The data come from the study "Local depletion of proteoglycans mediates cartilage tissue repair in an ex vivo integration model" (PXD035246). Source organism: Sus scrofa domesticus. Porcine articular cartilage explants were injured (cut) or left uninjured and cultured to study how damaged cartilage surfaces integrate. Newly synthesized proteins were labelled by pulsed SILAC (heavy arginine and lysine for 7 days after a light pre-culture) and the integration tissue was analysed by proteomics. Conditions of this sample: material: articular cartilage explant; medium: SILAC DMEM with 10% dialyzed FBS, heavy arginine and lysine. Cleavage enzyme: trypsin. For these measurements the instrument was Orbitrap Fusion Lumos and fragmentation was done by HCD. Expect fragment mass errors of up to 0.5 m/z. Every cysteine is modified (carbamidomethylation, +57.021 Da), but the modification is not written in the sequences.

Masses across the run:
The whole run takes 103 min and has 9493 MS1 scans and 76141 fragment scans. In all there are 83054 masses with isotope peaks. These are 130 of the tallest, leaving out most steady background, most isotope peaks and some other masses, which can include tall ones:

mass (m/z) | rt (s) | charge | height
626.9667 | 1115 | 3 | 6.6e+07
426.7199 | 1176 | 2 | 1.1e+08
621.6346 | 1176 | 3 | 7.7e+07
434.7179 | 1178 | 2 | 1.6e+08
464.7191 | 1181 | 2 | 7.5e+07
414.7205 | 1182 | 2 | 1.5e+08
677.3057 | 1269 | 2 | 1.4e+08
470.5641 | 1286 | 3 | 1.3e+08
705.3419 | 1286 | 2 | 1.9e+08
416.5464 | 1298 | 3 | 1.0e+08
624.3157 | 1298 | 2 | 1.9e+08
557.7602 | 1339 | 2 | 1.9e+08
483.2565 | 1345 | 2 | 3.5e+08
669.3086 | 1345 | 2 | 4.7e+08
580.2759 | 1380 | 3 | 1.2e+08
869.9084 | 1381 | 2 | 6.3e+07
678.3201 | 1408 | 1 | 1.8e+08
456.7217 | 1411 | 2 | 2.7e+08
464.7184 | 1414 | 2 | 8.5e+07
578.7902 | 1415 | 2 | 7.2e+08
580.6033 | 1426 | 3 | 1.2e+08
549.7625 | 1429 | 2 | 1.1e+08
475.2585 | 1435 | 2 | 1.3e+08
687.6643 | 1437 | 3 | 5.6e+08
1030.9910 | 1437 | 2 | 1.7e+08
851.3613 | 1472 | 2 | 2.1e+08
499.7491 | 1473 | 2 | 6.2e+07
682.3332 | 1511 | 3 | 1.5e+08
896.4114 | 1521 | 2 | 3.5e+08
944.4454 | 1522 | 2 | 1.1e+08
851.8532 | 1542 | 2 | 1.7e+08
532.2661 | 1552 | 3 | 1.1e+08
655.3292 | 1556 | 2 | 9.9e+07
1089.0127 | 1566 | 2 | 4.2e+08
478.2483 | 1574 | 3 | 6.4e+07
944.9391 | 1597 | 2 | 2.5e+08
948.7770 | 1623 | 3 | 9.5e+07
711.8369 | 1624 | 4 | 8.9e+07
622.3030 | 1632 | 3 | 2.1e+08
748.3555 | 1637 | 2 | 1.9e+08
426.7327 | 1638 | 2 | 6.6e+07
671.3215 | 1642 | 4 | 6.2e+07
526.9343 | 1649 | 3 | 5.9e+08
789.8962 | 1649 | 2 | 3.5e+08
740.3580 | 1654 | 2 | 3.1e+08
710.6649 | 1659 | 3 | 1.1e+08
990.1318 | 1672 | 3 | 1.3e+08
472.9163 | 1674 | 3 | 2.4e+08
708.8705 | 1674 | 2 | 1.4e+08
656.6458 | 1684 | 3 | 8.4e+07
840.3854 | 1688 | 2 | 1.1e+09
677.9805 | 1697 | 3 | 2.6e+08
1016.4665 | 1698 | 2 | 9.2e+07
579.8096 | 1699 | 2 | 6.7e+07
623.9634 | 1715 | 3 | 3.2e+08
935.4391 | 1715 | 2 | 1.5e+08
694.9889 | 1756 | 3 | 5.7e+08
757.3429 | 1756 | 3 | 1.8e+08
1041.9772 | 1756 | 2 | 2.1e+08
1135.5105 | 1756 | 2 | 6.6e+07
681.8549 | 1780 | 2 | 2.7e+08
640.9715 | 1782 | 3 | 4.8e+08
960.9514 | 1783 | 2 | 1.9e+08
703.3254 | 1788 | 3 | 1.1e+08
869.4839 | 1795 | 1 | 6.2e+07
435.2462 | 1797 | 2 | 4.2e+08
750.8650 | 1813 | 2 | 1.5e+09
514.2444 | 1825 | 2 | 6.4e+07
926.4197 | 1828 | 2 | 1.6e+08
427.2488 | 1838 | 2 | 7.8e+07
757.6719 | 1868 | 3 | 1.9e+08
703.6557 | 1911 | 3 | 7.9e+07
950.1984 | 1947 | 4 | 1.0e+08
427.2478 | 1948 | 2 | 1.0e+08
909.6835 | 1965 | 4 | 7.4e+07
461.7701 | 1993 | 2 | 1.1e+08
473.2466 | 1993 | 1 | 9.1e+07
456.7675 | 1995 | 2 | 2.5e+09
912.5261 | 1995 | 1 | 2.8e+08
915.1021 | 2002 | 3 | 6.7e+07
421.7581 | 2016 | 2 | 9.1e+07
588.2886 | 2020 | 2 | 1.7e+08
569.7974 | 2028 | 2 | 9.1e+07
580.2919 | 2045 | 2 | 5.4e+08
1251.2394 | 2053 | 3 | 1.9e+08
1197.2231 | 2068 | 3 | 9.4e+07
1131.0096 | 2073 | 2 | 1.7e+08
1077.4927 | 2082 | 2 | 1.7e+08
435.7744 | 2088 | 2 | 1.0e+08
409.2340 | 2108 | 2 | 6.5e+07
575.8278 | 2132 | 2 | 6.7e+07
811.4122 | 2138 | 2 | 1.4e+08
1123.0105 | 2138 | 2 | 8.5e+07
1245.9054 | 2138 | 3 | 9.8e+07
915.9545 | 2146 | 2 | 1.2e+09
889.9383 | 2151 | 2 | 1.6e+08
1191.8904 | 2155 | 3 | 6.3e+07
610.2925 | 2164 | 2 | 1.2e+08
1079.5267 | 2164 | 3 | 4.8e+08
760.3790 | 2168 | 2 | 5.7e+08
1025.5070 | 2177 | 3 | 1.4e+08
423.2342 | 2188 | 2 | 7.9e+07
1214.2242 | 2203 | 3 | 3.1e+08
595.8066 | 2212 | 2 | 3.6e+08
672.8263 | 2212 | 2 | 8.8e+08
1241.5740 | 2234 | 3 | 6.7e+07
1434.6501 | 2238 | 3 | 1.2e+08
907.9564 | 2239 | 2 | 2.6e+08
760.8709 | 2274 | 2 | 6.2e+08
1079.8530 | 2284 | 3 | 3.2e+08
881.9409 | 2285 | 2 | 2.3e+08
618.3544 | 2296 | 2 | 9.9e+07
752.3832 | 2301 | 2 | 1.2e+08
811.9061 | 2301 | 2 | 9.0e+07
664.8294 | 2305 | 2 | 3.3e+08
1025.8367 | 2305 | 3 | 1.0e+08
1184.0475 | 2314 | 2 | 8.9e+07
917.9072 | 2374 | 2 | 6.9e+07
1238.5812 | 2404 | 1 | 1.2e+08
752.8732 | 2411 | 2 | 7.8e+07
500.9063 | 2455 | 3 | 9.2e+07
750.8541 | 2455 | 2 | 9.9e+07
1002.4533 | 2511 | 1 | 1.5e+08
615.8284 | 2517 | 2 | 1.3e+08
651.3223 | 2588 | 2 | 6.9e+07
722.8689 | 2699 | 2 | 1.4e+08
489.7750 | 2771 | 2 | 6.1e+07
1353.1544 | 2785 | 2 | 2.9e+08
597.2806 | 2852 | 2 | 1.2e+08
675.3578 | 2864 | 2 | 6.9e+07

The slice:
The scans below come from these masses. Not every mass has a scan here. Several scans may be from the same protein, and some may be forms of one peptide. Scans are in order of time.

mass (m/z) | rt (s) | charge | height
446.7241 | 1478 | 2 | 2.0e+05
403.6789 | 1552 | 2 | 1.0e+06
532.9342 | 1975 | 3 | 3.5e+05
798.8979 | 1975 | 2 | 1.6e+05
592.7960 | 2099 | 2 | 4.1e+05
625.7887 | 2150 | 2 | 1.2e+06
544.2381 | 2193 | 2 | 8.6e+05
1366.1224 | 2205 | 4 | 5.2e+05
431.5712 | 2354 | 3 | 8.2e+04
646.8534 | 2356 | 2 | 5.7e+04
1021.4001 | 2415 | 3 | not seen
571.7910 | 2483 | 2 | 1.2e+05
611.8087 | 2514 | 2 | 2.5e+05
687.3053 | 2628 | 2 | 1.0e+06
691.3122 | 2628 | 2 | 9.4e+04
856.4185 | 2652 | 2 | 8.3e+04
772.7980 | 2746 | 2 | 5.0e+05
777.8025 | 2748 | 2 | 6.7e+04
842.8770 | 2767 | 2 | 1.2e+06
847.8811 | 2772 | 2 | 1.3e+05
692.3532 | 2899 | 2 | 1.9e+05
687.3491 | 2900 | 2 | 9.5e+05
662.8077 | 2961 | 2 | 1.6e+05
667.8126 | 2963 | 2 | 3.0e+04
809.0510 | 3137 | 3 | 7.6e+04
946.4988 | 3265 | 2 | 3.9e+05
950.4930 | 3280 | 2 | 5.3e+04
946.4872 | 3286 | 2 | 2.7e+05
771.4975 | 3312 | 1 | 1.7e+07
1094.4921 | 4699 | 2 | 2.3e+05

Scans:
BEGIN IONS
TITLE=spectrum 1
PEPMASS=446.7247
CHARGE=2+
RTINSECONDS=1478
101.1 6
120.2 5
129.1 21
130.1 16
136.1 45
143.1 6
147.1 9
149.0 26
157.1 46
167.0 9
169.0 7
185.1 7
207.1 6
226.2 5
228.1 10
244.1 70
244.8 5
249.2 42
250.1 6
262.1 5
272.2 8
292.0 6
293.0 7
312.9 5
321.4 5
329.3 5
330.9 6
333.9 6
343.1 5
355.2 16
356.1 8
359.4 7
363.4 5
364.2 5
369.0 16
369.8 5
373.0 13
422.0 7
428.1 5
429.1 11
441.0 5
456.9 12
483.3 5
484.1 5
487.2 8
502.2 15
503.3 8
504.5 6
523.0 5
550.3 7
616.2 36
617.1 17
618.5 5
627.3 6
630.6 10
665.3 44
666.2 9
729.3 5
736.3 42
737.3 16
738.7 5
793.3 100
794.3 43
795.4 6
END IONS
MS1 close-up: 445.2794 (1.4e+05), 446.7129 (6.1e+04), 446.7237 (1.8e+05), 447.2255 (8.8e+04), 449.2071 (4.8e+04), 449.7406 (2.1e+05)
Assigned peaks:
a2 or y1-H2O	129.1
imm(Y)	136.1
y1	147.1
b2	157.1
y2-H2O	226.2
b3	228.1
y2	244.1
y3-H2O	355.2
y6++	369.0
y3 or b4-H2O	373.0
y4	502.2
y5	665.3
y5 iso1	666.2
y6	736.3
y6 iso1	737.3
y7	793.3
y7 iso1	794.3
Best candidate: VGAYEEPK (prob. 0.99)

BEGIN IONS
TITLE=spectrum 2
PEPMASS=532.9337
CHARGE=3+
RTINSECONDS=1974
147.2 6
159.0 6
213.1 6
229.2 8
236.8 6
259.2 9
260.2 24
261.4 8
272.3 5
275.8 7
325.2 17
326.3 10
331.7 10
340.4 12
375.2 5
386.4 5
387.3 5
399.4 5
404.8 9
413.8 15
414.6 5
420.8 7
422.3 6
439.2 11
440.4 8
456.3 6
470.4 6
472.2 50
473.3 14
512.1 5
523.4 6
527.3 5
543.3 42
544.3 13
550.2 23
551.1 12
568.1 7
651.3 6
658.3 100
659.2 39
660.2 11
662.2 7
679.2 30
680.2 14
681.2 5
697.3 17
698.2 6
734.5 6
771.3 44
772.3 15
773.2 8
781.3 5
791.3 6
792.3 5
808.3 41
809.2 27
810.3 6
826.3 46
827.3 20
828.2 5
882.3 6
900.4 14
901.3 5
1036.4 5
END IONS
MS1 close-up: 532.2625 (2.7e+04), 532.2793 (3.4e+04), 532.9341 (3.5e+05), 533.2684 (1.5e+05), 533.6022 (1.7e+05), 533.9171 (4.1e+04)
Assigned peaks:
y1	147.2
a2	159.0
y4++	236.8
y2	260.2
y3	375.2
b7-H2O++	404.8
b7++	413.8
b8++	470.4
y4	472.2
y4 iso1	473.3
y5	543.3
y5 iso1	544.3
b5-H2O	550.2
b5	568.1
y6	658.3
y6 iso1	659.2
b6-H2O	679.2
b6-H2O iso1	680.2
b6	697.3
b6 iso1	698.2
y13++	734.5
y7	771.3
y7 iso1	772.3
b7-H2O	808.3
b7-H2O iso1	809.2
b7	826.3
b7 iso1	827.3
y8	900.4
y8 iso1	901.3
Best candidate: EGRPQEEIDAPDLK (prob. 0.99)

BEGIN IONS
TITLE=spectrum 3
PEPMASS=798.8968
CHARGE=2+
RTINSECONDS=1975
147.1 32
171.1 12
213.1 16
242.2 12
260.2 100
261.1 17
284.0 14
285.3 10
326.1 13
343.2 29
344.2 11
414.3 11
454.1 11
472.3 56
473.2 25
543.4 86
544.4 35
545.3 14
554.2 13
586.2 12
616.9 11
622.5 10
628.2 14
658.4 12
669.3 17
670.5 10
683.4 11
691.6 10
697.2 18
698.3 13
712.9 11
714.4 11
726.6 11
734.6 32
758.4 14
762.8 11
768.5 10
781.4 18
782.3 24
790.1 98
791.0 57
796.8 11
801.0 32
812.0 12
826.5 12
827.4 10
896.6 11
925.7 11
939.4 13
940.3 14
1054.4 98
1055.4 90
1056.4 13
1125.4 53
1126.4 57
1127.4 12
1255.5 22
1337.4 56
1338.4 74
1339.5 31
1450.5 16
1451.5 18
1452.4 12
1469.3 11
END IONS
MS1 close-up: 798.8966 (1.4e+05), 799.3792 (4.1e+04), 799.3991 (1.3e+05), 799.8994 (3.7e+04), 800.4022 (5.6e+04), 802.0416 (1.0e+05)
Same neutral mass as scan 2, in a different charge state and at about the same time. The peaks in common include scan 2's b6, b7, y1, y2, y4, y5, y6 and y13++.
Assigned peaks:
y1	147.1
y2-H2O	242.2
y2	260.2
b3-NH3	326.1
b3	343.2
y4	472.3
y5	543.4
y5 iso1	544.4
y6	658.4
a6 or b12++	669.3
b6	697.2
y13++	734.6
precursor-H2O++	790.1
b7	826.5
b8	939.4
b9	1054.4
b10	1125.4
b12	1337.4
b13	1450.5
Best candidate: EGRPQEEIDAPDLK (prob. 0.99)

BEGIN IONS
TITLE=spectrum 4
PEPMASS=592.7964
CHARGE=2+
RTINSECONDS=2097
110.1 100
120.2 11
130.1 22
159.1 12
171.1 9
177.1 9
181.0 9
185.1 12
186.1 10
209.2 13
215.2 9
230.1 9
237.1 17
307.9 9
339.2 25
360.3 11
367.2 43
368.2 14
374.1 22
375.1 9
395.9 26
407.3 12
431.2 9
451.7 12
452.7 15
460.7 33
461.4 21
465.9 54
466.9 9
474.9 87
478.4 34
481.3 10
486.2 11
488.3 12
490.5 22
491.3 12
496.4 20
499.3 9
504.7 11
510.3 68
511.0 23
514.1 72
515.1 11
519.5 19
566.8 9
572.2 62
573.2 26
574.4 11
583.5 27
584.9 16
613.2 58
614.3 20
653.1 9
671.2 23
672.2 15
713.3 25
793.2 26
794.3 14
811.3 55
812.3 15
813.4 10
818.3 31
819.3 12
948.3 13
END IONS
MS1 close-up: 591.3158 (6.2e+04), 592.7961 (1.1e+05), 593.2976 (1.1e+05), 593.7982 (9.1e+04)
Assigned peaks:
imm(H)	110.1
b3	230.1
y2	237.1
b4	367.2
b4 iso1	368.2
y3	374.1
y8++	478.4
a5	486.2
b10++	510.3
b5	514.1
b5 iso1	515.1
y5	572.2
y5 iso1	573.2
b6	613.2
b6 iso1	614.3
y6	671.2
b8-H2O	793.2
b8-H2O iso1	794.3
b8	811.3
b8 iso1	812.3
y7	818.3
y7 iso1	819.3
b9	948.3
Best candidate: SAAHFVPTHAF (prob. 0.99)

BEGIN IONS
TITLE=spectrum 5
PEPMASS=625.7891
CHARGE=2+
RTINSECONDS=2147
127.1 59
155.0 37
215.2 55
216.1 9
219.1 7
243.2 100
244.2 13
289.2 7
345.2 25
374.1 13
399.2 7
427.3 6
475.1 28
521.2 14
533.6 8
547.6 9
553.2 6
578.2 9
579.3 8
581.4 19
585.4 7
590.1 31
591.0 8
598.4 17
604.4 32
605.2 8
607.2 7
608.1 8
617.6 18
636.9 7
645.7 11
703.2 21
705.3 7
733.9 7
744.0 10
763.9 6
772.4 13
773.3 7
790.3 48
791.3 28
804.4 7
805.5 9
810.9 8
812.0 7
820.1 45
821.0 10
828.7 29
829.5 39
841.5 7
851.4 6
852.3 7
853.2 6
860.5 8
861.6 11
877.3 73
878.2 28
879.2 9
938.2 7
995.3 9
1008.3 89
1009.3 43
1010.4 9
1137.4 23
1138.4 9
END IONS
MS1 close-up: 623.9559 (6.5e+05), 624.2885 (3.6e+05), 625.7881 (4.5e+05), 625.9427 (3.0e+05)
Assigned peaks:
a2	215.2
b2	243.2
y2	289.2
b3	374.1
y4	475.1
y5	590.1
y5 iso1	591.0
y6	703.2
y7	790.3
y7 iso1	791.3
y8	877.3
y8 iso1	878.2
y9	1008.3
y9 iso1	1009.3
y10	1137.4
y10 iso1	1138.4
Best candidate: IEMSSLDGENR (prob. 0.99)

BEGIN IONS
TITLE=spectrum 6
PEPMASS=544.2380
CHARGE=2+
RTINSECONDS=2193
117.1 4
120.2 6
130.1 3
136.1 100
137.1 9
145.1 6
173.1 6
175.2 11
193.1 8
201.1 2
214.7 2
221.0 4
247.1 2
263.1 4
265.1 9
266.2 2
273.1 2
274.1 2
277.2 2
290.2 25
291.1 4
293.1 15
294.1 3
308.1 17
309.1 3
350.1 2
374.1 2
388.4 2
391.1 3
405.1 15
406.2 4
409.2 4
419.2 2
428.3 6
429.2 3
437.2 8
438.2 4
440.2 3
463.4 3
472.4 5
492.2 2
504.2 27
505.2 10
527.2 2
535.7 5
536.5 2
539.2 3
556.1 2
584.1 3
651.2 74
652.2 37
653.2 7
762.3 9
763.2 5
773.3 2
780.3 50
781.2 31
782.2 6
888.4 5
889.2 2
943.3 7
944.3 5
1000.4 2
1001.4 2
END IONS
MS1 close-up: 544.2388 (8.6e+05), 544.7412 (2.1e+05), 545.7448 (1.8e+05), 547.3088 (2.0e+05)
Assigned peaks:
a2	117.1
imm(F)	120.2
imm(Y)	136.1
b2	145.1
y1	175.2
y2-NH3	273.1
y2 or b3-H2O	290.2
b3	308.1
y3	405.1
y3 iso1	406.2
a4	409.2
b4-H2O	419.2
b4	437.2
y7++	472.4
y4	504.2
y4 iso1	505.2
y5	651.2
y5 iso1	652.2
y6-H2O	762.3
y6	780.3
y6 iso1	781.2
y7	943.3
y7 iso1	944.3
y8	1000.4
y8 iso1	1001.4
Best candidate: SGYEFVDDR (prob. 0.99)

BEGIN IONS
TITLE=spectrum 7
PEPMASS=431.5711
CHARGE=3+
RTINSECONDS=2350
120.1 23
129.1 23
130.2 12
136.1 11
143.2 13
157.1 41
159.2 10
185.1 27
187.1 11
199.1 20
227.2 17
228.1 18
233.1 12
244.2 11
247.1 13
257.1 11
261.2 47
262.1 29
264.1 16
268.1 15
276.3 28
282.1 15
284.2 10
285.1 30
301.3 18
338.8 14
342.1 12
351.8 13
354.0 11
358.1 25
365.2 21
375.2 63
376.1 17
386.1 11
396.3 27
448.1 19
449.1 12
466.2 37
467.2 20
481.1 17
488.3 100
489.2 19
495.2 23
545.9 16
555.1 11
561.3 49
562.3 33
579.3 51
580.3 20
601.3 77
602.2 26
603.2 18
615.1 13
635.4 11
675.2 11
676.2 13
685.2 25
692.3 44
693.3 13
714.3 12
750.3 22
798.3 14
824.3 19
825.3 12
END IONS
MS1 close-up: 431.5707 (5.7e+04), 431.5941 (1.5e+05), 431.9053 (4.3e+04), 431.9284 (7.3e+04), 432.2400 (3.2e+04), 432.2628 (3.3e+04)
Assigned peaks:
imm(F)	120.1
a2	157.1
y1 or b2	185.1
y2-H2O	264.1
y2	282.1
y3	396.3
y4	495.2
y9++ or b10++	555.1
b6	685.2
b7	798.3
y7	824.3
y7 iso1	825.3
Best candidate: ALFHTDLVNPR[+10.0083] (prob. 0.99)

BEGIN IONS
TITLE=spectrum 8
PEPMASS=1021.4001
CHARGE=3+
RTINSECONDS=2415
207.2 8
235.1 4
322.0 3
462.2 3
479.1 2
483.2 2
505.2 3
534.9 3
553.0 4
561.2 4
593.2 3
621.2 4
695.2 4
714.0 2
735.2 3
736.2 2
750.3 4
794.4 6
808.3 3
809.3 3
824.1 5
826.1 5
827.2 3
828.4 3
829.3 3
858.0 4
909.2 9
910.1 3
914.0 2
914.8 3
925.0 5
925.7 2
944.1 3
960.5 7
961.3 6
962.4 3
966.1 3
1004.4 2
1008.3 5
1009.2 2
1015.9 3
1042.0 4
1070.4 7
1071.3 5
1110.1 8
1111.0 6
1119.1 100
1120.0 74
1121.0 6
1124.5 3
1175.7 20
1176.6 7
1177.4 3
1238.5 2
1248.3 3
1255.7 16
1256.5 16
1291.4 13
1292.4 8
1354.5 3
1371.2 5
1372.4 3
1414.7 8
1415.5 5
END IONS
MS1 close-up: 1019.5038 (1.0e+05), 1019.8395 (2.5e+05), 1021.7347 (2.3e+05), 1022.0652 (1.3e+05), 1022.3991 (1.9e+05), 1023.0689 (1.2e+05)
Assigned peaks:
b2	235.1
b3	322.0
y4	505.2
b5	553.0
y6	794.4
b7	826.1
y7	909.2
y7 iso1	910.1
y16++	925.0
y17++	960.5
y8	1008.3
y8 iso1	1009.2
y18++	1042.0
y19++	1070.4
y20++	1119.1
y21++	1175.7
y22++	1255.7
y23++	1291.4
y11	1354.5
y24++	1371.2
y25++	1414.7
Best candidate: SFSCACLPGYAGDGHQCADVDECSENR (prob. 0.99)

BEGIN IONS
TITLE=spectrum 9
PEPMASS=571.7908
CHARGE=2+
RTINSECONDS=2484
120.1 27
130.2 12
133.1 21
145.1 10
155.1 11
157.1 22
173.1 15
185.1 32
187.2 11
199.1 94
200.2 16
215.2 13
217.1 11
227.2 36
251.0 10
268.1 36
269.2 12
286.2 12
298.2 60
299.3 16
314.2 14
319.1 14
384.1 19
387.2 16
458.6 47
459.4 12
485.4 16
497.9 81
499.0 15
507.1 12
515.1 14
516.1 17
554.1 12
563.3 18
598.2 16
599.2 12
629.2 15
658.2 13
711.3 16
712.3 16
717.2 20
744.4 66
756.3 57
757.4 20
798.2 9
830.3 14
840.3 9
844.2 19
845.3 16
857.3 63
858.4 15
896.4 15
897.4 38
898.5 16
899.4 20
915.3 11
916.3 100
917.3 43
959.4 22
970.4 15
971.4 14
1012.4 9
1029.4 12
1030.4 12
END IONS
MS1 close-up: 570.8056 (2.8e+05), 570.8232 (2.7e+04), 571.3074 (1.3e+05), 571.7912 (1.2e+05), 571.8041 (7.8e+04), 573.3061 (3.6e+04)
Assigned peaks:
y1	155.1
a2	199.1
b2	227.2
y4	384.1
b3	387.2
y8++	458.6
y7	756.3
y7 iso1	757.4
b7	830.3
y8	916.3
y8 iso1	917.3
b9-H2O	970.4
y9-NH3	1012.4
y9	1029.4
Best candidate: LLCWADAGTK[+8.0142] (prob. 0.99)

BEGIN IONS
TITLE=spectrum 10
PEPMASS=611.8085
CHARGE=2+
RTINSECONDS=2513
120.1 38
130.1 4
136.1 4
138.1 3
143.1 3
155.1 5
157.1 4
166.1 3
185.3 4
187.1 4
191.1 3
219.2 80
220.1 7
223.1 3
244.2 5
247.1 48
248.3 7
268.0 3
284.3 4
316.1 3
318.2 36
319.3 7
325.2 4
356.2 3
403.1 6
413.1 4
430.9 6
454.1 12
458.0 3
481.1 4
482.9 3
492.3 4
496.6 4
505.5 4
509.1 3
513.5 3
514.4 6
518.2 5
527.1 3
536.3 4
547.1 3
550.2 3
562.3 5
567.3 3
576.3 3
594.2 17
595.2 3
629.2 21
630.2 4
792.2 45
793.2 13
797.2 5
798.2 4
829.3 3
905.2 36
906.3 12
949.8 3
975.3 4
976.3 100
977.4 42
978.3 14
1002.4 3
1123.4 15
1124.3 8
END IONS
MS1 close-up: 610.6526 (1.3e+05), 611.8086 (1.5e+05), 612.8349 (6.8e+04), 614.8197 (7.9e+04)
Assigned peaks:
imm(F)	120.1
imm(Y)	136.1
y1-NH3	138.1
y1	155.1
a2	219.2
b2	247.1
y2	284.3
b3	318.2
a4	403.1
y9++	562.3
b5-H2O	576.3
b5	594.2
b5 iso1	595.2
y5	629.2
y5 iso1	630.2
y6	792.2
y6 iso1	793.2
y7	905.2
y7 iso1	906.3
y8	976.3
y8 iso1	977.4
y9	1123.4
y9 iso1	1124.3
Best candidate: VFALYTDEEK[+8.0142] (prob. 0.99)

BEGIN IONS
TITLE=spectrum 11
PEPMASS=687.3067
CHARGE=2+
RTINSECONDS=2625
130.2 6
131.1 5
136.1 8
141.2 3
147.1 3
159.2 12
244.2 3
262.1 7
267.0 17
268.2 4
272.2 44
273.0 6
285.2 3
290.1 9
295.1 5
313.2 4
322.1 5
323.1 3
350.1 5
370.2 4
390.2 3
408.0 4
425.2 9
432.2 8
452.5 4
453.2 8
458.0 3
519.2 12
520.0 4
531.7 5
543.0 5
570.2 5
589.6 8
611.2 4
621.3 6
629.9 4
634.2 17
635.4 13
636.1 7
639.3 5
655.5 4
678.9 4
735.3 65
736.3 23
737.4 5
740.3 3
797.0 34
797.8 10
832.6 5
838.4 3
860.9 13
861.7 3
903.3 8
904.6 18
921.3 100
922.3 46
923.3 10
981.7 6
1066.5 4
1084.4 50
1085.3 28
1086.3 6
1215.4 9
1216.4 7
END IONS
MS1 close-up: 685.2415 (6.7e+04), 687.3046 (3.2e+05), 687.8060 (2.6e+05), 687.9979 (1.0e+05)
Assigned peaks:
imm(Y)	136.1
y1	147.1
b3-H2O	272.2
b3	290.1
a4	425.2
y4	432.2
b4	453.2
y5	519.2
y5 iso1	520.0
a5	611.2
b5-H2O	621.3
y6	634.2
b5	639.3
y7	735.3
y7 iso1	736.3
b6	740.3
y8-H2O	903.3
y8	921.3
y8 iso1	922.3
y9-H2O	1066.5
y9	1084.4
y9 iso1	1085.3
y10	1215.4
y10 iso1	1216.4
Best candidate: GTMYWTDSGLDK (prob. 0.99)

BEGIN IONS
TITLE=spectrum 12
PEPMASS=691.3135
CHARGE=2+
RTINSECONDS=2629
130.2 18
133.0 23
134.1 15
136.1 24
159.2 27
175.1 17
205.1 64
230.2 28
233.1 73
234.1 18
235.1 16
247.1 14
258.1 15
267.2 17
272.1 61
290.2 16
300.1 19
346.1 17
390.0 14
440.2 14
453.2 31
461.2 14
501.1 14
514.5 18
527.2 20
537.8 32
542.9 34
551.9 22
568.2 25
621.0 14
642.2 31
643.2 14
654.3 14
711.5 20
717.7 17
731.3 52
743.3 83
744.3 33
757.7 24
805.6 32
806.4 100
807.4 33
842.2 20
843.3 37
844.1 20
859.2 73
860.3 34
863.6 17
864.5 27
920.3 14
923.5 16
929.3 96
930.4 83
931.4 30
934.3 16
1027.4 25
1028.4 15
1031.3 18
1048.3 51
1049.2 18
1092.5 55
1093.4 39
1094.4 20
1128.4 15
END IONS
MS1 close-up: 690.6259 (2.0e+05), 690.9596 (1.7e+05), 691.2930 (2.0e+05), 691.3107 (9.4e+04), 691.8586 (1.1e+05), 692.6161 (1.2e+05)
Against scan 11, this peptide measures about 8.01 Da heavier. The peaks in common include scan 11's b3 and b4. Shifted by that mass: scan 11's y4 to 440.2, y5 to 527.2, y6 to 642.2, y7 to 743.3, y8 to 929.3.
Assigned peaks:
imm(Y)	136.1
b3-H2O	272.1
b3	290.2
y4	440.2
b4	453.2
y5	527.2
y6	642.2
y6 iso1	643.2
y7	743.3
y7 iso1	744.3
y8	929.3
y9	1092.5
y9 iso1	1093.4
Best candidate: GTMYWTDSGLDK[+8.0142] (prob. 0.99)

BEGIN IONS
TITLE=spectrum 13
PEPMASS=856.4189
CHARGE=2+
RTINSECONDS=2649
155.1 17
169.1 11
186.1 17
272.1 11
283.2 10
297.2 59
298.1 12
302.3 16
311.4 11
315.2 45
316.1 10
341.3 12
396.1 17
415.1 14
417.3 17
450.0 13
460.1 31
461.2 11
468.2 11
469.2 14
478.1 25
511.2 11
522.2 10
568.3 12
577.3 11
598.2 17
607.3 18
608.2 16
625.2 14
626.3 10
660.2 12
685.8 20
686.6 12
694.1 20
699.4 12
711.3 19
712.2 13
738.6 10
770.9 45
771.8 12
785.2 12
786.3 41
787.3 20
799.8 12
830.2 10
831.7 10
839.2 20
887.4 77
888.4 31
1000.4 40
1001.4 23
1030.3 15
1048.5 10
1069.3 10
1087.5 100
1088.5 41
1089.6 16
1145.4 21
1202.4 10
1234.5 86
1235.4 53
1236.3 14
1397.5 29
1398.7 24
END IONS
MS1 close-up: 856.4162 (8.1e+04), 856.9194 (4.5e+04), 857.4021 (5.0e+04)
Assigned peaks:
y1	155.1
b3-H2O	297.2
b3	315.2
y3	341.3
a4	450.0
b4-H2O	460.1
b4-H2O iso1	461.2
y4	469.2
b4	478.1
y5	598.2
b5	625.2
b6-H2O	694.1
y6 or y12++	699.4
b6	712.2
y7	786.3
y7 iso1	787.3
y8	887.4
y8 iso1	888.4
y9	1000.4
y9 iso1	1001.4
y10	1087.5
y10 iso1	1088.5
y11	1234.5
y11 iso1	1235.4
y12	1397.5
y12 iso1	1398.7
Best candidate: EGQYFSLTSTEQSVK[+8.0142] (prob. 0.99)

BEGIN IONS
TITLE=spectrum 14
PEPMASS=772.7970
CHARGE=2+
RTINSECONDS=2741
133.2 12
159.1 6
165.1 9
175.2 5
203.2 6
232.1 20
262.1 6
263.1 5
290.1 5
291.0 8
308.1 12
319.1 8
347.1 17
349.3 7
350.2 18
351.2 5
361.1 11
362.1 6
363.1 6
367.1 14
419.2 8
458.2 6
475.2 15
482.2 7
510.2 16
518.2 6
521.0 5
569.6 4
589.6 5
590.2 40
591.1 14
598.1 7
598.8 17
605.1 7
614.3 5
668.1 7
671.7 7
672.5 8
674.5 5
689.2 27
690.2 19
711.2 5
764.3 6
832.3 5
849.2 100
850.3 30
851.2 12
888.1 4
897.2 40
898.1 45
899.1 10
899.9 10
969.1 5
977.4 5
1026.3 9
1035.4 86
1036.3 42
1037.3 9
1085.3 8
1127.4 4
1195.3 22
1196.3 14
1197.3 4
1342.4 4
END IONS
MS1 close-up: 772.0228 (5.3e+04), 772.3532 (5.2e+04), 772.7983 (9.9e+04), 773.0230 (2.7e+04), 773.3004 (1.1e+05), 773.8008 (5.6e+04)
Assigned peaks:
imm(W)	159.1
b2	203.2
y2	232.1
y3	347.1
b3	350.2
b3 iso1	351.2
y4-NH3	458.2
y4	475.2
a4	482.2
b4	510.2
y8++	518.2
y5	590.2
y5 iso1	591.1
y9++	598.1
y10++	671.7
y6	689.2
y7-NH3	832.3
y7	849.2
y7 iso1	850.3
y8	1035.4
y8 iso1	1036.3
y9	1195.3
y9 iso1	1196.3
Best candidate: SDFCWCVDQDGR (prob. 0.99)

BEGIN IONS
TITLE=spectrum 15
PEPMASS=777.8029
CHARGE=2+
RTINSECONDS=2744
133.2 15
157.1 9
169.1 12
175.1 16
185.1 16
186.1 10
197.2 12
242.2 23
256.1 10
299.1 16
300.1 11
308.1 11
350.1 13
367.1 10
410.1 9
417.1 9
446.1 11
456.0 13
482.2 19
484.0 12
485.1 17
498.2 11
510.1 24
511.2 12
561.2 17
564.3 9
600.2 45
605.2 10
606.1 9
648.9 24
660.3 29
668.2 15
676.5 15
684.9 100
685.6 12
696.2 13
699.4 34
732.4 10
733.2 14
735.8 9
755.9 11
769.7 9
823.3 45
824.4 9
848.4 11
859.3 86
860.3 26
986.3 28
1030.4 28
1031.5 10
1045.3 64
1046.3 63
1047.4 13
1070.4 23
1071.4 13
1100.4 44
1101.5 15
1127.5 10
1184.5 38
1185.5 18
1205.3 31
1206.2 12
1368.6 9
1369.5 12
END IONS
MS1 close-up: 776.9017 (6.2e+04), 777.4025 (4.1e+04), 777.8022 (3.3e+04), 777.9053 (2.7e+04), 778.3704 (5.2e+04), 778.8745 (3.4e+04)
Compared with scan 14, this peptide measures about 10.01 Da heavier. Recurring here: scan 14's b3 and b4. Shifted by that mass: that scan's y2 to 242.2, y4 to 485.1, y5 to 600.2, y6 to 699.4, y7 to 859.3.
Assigned peaks:
a2	175.1
y1	185.1
y2	242.2
b3	350.1
a4	482.2
y4	485.1
b4	510.1
y5	600.2
a5	668.2
b5	696.2
y6	699.4
y7	859.3
y7 iso1	860.3
y8	1045.3
b8	1070.4
b8 iso1	1071.4
y9	1205.3
y9 iso1	1206.2
Best candidate: SDFCWCVDQDGR[+10.0083] (prob. 0.99)

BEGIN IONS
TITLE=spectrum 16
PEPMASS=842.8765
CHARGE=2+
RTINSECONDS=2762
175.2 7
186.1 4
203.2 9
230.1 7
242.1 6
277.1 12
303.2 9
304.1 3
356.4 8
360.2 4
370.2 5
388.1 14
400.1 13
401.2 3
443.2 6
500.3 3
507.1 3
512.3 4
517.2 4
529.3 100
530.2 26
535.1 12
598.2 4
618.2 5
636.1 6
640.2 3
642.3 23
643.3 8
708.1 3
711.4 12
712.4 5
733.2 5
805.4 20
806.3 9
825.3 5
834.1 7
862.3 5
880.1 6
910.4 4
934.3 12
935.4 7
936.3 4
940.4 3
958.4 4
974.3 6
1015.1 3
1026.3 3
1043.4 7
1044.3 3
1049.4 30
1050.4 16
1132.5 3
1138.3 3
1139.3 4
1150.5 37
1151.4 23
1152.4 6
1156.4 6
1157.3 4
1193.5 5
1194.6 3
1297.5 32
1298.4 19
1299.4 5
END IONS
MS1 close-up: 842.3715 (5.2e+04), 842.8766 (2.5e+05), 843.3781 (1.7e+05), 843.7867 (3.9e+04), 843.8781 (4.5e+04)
Assigned peaks:
b2	203.2
b3-H2O	242.1
y2	303.2
a4	360.2
b4-H2O	370.2
b4	388.1
a5	507.1
y4-NH3	512.3
b5-H2O	517.2
y4	529.3
y4 iso1	530.2
b5	535.1
b6-H2O	618.2
b6	636.1
y5	642.3
y5 iso1	643.3
b7-H2O	733.2
y6	805.4
y6 iso1	806.3
b8-H2O	862.3
b8	880.1
y7	934.3
y7 iso1	935.4
b9-NH3	1026.3
b9	1043.4
b9 iso1	1044.3
y8	1049.4
y8 iso1	1050.4
y9-H2O	1132.5
b10-H2O	1138.3
b10-NH3	1139.3
y9	1150.5
y9 iso1	1151.4
b10	1156.4
b10 iso1	1157.3
y10	1297.5
y10 iso1	1298.4
Best candidate: DSGQFTDEYLPEQR (prob. 0.99)

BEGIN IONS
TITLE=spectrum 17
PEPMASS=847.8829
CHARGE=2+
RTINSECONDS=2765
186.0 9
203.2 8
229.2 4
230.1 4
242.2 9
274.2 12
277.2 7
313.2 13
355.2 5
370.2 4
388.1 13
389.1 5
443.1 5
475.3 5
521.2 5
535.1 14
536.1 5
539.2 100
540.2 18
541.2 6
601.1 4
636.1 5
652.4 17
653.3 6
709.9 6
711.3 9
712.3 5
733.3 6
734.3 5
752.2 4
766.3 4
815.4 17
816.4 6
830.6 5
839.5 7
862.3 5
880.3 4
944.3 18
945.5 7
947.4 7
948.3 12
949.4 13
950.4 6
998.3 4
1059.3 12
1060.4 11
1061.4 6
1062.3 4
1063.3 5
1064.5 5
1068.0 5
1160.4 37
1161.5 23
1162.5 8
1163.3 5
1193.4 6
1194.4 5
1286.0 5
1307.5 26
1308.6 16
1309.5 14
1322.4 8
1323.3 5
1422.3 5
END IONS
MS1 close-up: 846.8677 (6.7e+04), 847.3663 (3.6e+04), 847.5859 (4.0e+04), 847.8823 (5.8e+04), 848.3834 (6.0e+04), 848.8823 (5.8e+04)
Relative to scan 16, this peptide measures about 10.01 Da heavier. Recurring here: that scan's b2, b4, b5, b6 and b8. Shifted by that mass: that scan's y2 to 313.2, y4 to 539.2, y5 to 652.4, y6 to 815.4, y7 to 944.3.
Assigned peaks:
b2	203.2
b3-H2O	242.2
y2	313.2
b4-H2O	370.2
b4	388.1
b5	535.1
b5 iso1	536.1
y4	539.2
y4 iso1	540.2
b6	636.1
y5	652.4
y5 iso1	653.3
b7-H2O	733.3
y6	815.4
y6 iso1	816.4
b8-H2O	862.3
b8	880.3
y7	944.3
y7 iso1	945.5
y8	1059.3
y9	1160.4
y9 iso1	1161.5
y10	1307.5
y10 iso1	1308.6
Best candidate: DSGQFTDEYLPEQR[+10.0083] (prob. 0.99)

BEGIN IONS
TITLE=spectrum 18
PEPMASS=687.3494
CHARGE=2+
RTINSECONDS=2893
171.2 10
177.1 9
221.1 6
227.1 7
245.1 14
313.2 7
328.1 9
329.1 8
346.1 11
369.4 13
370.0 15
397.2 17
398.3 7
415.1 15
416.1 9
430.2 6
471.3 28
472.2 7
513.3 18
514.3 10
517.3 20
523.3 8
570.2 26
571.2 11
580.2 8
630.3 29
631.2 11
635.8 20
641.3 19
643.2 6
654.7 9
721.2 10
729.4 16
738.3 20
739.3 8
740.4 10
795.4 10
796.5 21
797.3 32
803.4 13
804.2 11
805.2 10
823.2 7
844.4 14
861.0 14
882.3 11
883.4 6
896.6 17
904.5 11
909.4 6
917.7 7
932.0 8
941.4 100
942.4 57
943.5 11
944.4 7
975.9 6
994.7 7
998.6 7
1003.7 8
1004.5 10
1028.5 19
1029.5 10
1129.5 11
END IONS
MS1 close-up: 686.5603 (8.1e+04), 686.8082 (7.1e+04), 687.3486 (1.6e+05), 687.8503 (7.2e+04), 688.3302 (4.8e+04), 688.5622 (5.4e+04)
Assigned peaks:
b2-H2O	227.1
b2	245.1
b3-H2O	328.1
b3	346.1
b4-H2O	415.1
y4	430.2
y9++	471.3
y5	517.3
y6	630.3
y6 iso1	631.2
y7	729.4
y8	844.4
y9	941.4
y9 iso1	942.4
b9	944.4
y10	1028.5
y10 iso1	1029.5
y11	1129.5
Best candidate: EDTSPDVLSLAAR (prob. 0.99)

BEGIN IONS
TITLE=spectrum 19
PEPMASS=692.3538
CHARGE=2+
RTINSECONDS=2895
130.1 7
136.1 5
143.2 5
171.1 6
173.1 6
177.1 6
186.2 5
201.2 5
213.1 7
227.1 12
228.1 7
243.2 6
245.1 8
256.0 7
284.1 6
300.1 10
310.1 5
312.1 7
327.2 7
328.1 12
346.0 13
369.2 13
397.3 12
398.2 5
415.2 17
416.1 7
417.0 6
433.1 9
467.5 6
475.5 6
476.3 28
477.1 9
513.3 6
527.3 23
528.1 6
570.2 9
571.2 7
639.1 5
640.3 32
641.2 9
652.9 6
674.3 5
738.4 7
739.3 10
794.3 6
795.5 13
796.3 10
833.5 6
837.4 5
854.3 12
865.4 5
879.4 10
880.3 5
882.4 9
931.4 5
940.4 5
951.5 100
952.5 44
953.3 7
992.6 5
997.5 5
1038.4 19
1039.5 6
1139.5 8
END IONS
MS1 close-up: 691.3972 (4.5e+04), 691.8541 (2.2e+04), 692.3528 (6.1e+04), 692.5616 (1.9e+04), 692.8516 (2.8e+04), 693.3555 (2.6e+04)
Against scan 18, the neutral mass is about 10.01 Da heavier. Shared peaks include scan 18's b2 and b3. Moved by the same mass: that scan's y5 to 527.3, y6 to 640.3, y7 to 739.3, y8 to 854.3, y9 to 951.5.
Assigned peaks:
b2-H2O	227.1
b2	245.1
y2	256.0
y3-NH3	310.1
y3	327.2
b3-H2O	328.1
b3	346.0
b4-H2O	415.2
b4-H2O iso1	416.1
b4	433.1
y9++	476.3
y5	527.3
y5 iso1	528.1
y11++	570.2
y6	640.3
y6 iso1	641.2
y7	739.3
y8-NH3	837.4
y8	854.3
y9	951.5
y9 iso1	952.5
y10	1038.4
y11	1139.5
Best candidate: EDTSPDVLSLAAR[+10.0083] (prob. 0.99)

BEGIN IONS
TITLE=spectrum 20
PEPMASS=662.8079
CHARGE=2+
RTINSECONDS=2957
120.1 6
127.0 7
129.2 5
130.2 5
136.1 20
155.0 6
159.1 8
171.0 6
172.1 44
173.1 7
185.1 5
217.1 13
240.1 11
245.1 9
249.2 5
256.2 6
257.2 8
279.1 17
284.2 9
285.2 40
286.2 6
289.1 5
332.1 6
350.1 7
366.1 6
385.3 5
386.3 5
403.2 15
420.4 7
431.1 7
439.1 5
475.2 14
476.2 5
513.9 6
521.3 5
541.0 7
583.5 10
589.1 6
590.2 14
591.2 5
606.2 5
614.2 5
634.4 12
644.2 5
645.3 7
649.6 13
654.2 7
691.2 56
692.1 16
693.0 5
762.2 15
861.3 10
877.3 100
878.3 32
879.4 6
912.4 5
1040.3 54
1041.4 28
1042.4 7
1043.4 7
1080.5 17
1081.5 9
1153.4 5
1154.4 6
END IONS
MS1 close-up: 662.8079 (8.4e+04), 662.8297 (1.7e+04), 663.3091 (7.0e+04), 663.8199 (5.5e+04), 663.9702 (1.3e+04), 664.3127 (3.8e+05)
Assigned peaks:
imm(Y)	136.1
b2-NH3	155.0
imm(W)	159.1
b2	172.1
a3	257.2
b3	285.2
y2	289.1
a4	420.4
b4-NH3	431.1
y3	475.2
y3 iso1	476.2
y4	590.2
y4 iso1	591.2
b5 or y9++	634.4
y5	691.2
y5 iso1	692.1
y6	877.3
y6 iso1	878.3
y7	1040.3
y7 iso1	1041.4
Best candidate: GNLYWTDWNR (prob. 0.99)

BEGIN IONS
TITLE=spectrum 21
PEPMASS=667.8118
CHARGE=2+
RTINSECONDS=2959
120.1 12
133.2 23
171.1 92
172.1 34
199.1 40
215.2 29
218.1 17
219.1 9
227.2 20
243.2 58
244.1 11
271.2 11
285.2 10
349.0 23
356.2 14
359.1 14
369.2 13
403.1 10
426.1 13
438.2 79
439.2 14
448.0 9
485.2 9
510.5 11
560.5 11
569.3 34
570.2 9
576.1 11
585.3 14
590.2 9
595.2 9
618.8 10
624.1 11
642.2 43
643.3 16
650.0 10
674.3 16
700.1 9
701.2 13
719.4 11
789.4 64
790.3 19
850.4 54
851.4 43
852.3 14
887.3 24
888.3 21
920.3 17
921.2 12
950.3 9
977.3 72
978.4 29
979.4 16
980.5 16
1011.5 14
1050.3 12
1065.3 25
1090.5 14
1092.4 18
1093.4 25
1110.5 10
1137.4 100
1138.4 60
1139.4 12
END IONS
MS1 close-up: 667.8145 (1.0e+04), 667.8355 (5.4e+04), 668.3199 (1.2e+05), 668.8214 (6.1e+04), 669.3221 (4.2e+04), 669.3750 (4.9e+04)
Assigned peaks:
b3	285.2
b4	448.0
y3	485.2
y5	701.2
b7	850.4
y6	887.3
y7	1050.3
Best candidate: GNLYWTDWNR[+10.0083] (prob. 0.35); something else (prob. 0.65)

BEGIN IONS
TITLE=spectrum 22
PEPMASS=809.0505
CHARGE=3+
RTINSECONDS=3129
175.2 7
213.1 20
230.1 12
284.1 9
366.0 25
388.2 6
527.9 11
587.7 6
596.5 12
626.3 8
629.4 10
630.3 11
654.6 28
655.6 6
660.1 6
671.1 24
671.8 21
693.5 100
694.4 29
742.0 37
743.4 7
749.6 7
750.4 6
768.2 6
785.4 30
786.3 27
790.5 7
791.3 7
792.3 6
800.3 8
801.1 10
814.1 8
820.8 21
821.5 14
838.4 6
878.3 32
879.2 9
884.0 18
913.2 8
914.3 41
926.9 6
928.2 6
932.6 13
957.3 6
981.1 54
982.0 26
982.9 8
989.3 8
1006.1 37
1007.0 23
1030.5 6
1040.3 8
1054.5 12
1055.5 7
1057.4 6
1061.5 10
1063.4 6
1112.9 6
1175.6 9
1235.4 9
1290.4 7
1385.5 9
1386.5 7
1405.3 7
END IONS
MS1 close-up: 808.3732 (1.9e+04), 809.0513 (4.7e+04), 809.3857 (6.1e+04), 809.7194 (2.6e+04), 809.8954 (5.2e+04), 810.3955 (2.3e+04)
Assigned peaks:
y10++	527.9
y11++	596.5
y19+++	671.1
y13++	693.5
y21+++	742.0
b7 or y15++	785.4
y16++	820.8
b8-H2O	838.4
y17++	914.3
y19++	1006.1
b10	1040.3
y10	1054.5
y10 iso1	1055.5
b21++	1061.5
y20++	1063.4
y13	1385.5
y13 iso1	1386.5
Best candidate: DSPDPSWAALPPHPDEGALPAER (prob. 0.99)

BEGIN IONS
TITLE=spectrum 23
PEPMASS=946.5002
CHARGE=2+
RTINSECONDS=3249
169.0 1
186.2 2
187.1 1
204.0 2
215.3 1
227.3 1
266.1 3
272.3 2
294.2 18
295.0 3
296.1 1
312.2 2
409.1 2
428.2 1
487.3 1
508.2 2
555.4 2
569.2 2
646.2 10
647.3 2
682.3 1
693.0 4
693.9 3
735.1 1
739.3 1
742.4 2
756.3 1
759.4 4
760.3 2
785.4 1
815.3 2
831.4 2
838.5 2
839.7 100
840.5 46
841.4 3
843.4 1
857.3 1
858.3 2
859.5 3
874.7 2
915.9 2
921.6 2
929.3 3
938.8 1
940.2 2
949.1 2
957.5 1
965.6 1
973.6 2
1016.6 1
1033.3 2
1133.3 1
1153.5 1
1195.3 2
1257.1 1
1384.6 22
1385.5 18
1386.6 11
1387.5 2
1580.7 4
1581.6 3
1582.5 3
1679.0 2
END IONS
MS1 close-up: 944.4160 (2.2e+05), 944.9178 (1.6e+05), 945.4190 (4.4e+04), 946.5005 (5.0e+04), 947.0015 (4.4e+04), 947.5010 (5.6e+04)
Assigned peaks:
y2	272.3
b3-H2O	294.2
y5	646.2
y5 iso1	647.3
y13++	693.0
y6	759.4
y6 iso1	760.3
y16++	839.7
y13	1384.6
y13 iso1	1385.5
y15	1580.7
y15 iso1	1581.6
Best candidate: DVPPVPSGGEVVLPNYPR (prob. 0.99)

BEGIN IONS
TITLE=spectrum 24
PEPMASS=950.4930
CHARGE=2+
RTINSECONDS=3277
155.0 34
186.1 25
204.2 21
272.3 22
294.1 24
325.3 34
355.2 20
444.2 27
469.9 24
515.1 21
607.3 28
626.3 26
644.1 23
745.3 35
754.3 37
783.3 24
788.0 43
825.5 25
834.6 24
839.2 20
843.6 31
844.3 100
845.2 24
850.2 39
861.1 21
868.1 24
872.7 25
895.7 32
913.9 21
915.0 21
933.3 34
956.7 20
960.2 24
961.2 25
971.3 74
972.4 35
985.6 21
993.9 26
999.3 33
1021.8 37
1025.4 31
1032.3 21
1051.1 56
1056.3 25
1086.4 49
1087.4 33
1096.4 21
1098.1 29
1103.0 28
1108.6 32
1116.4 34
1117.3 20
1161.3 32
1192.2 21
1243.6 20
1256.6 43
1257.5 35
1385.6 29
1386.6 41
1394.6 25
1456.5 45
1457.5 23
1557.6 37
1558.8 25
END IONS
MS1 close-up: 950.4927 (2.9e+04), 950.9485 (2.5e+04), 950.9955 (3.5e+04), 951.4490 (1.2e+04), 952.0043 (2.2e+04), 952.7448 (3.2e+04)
Assigned peaks:
y1	155.0
y3	355.2
b4	444.2
b5	515.1
b6-H2O	626.3
b6	644.1
y6	745.3
y15++	843.6
y8	971.3
y8 iso1	972.4
y9	1086.4
y9 iso1	1087.4
y11	1256.6
y11 iso1	1257.5
y12	1385.6
y13	1456.5
y13 iso1	1457.5
y14	1557.6
y14 iso1	1558.8
Best candidate: ITQTAEGLDPENYLSIK[+8.0142] (prob. 0.99)

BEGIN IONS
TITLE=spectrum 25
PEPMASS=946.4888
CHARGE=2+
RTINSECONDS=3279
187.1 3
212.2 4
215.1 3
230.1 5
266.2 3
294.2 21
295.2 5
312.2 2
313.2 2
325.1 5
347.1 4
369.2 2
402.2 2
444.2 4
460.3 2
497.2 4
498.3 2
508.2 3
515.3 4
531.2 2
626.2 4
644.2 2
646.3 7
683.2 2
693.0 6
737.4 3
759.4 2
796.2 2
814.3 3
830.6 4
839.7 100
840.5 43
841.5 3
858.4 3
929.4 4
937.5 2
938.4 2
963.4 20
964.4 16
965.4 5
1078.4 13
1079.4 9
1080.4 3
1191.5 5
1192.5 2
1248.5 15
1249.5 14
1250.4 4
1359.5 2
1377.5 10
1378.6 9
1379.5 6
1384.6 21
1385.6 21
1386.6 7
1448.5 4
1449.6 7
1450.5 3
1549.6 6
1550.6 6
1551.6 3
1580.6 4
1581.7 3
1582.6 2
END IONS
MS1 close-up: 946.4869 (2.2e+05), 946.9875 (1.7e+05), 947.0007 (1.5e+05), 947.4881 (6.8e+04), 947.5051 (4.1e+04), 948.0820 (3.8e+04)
Relative to scan 24, this peptide measures about 8.01 Da lighter. The peaks in common include that scan's b4, b5 and b6. Moved by the same mass: scan 24's y3 to 347.1, y8 to 963.4, y9 to 1078.4, y11 to 1248.5, y12 to 1377.5.
Assigned peaks:
a2	187.1
b2	215.1
b3-H2O	325.1
y3	347.1
b4	444.2
y4	460.3
b5-H2O	497.2
b5	515.3
b6-H2O	626.2
b6	644.2
b7-H2O	683.2
b8-H2O	796.2
b8	814.3
y15++	839.7
b9	929.4
precursor-H2O++	937.5
y8	963.4
y8 iso1	964.4
y9	1078.4
y9 iso1	1079.4
y10	1191.5
y10 iso1	1192.5
y11	1248.5
y11 iso1	1249.5
y12-H2O	1359.5
y12	1377.5
y12 iso1	1378.6
y13	1448.5
y14	1549.6
y14 iso1	1550.6
Best candidate: ITQTAEGLDPENYLSIK (prob. 0.99)

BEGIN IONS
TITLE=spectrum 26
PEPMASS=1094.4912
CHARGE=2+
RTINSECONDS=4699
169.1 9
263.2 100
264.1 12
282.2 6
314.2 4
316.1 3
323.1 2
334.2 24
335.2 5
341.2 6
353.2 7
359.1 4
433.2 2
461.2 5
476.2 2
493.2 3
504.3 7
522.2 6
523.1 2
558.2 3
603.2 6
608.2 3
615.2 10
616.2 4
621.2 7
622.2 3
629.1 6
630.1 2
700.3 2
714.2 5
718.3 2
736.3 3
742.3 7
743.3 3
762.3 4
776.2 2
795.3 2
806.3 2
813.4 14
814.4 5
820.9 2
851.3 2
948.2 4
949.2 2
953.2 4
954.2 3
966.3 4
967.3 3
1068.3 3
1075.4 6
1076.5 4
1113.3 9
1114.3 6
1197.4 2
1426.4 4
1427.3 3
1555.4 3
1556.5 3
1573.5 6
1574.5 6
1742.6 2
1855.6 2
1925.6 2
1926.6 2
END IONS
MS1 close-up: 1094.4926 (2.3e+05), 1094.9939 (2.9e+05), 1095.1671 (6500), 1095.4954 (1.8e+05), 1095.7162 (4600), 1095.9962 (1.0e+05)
Assigned peaks:
y2	263.2
y3-H2O	316.1
y3	334.2
b3-H2O	341.2
b3	359.1
b4-H2O	504.3
b4	522.2
b4 iso1	523.1
b5-H2O	603.2
y6	615.2
y6 iso1	616.2
b5	621.2
b5 iso1	622.2
b6-H2O	718.3
b6	736.3
y7	762.3
b7	851.3
b8-H2O	948.2
b8	966.3
y10	1075.4
y10 iso1	1076.5
b9	1113.3
b9 iso1	1114.3
b12	1426.4
b12 iso1	1427.3
b13-H2O	1555.4
b13	1573.5
b13 iso1	1574.5
b17	1925.6
b17 iso1	1926.6
Best candidate: ETQYVDDDFPTDFPAIAPF (prob. 0.99)

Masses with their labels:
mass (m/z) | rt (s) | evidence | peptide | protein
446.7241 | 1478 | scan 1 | VGAYEEPK | NID2
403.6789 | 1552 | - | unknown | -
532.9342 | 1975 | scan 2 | EGRPQEEIDAPDLK | NID2
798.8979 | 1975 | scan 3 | EGRPQEEIDAPDLK | NID2
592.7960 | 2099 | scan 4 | SAAHFVPTHAF | NID2
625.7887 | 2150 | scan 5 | IEMSSLDGENR | NID2
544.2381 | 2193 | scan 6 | SGYEFVDDR | NID2
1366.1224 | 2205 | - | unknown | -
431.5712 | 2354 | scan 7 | ALFHTDLVNPR[+10.0083] | NID2
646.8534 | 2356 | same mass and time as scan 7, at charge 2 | ALFHTDLVNPR[+10.0083] | NID2
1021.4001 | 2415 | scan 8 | SFSCACLPGYAGDGHQCADVDECSENR | NID2
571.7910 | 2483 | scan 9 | LLCWADAGTK[+8.0142] | NID2
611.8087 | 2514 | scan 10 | VFALYTDEEK[+8.0142] | NID2
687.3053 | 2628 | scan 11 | GTMYWTDSGLDK | NID2
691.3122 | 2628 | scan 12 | GTMYWTDSGLDK[+8.0142] | NID2
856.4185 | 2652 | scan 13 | EGQYFSLTSTEQSVK[+8.0142] | a variant or close relative of NID2
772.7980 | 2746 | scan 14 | SDFCWCVDQDGR | NID2
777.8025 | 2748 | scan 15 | SDFCWCVDQDGR[+10.0083] | NID2
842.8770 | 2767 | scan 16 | DSGQFTDEYLPEQR | NID2
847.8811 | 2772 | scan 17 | DSGQFTDEYLPEQR[+10.0083] | NID2
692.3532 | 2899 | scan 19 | EDTSPDVLSLAAR[+10.0083] | NID2
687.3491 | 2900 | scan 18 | EDTSPDVLSLAAR | NID2
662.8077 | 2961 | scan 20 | GNLYWTDWNR | NID2
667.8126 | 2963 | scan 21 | GNLYWTDWNR[+10.0083] (only a guess) | NID2, if the peptide is right
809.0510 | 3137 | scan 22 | DSPDPSWAALPPHPDEGALPAER | NID2
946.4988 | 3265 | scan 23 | DVPPVPSGGEVVLPNYPR | NID2
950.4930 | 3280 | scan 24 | ITQTAEGLDPENYLSIK[+8.0142] | NID2
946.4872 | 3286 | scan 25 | ITQTAEGLDPENYLSIK | NID2
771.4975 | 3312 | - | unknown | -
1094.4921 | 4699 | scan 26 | ETQYVDDDFPTDFPAIAPF | NID2

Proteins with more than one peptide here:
- Scans 1, 2, 3, 4, 5, 6, 7, 8, 9, 10, 11, 12, 13, 14, 15, 16, 17, 18, 19, 20, 22, 23, 24, 25 and 26: 19 peptides of Nidogen-2 (NID2, A0A8D1KR58) or of its close relatives. Scan 21 may belong here too.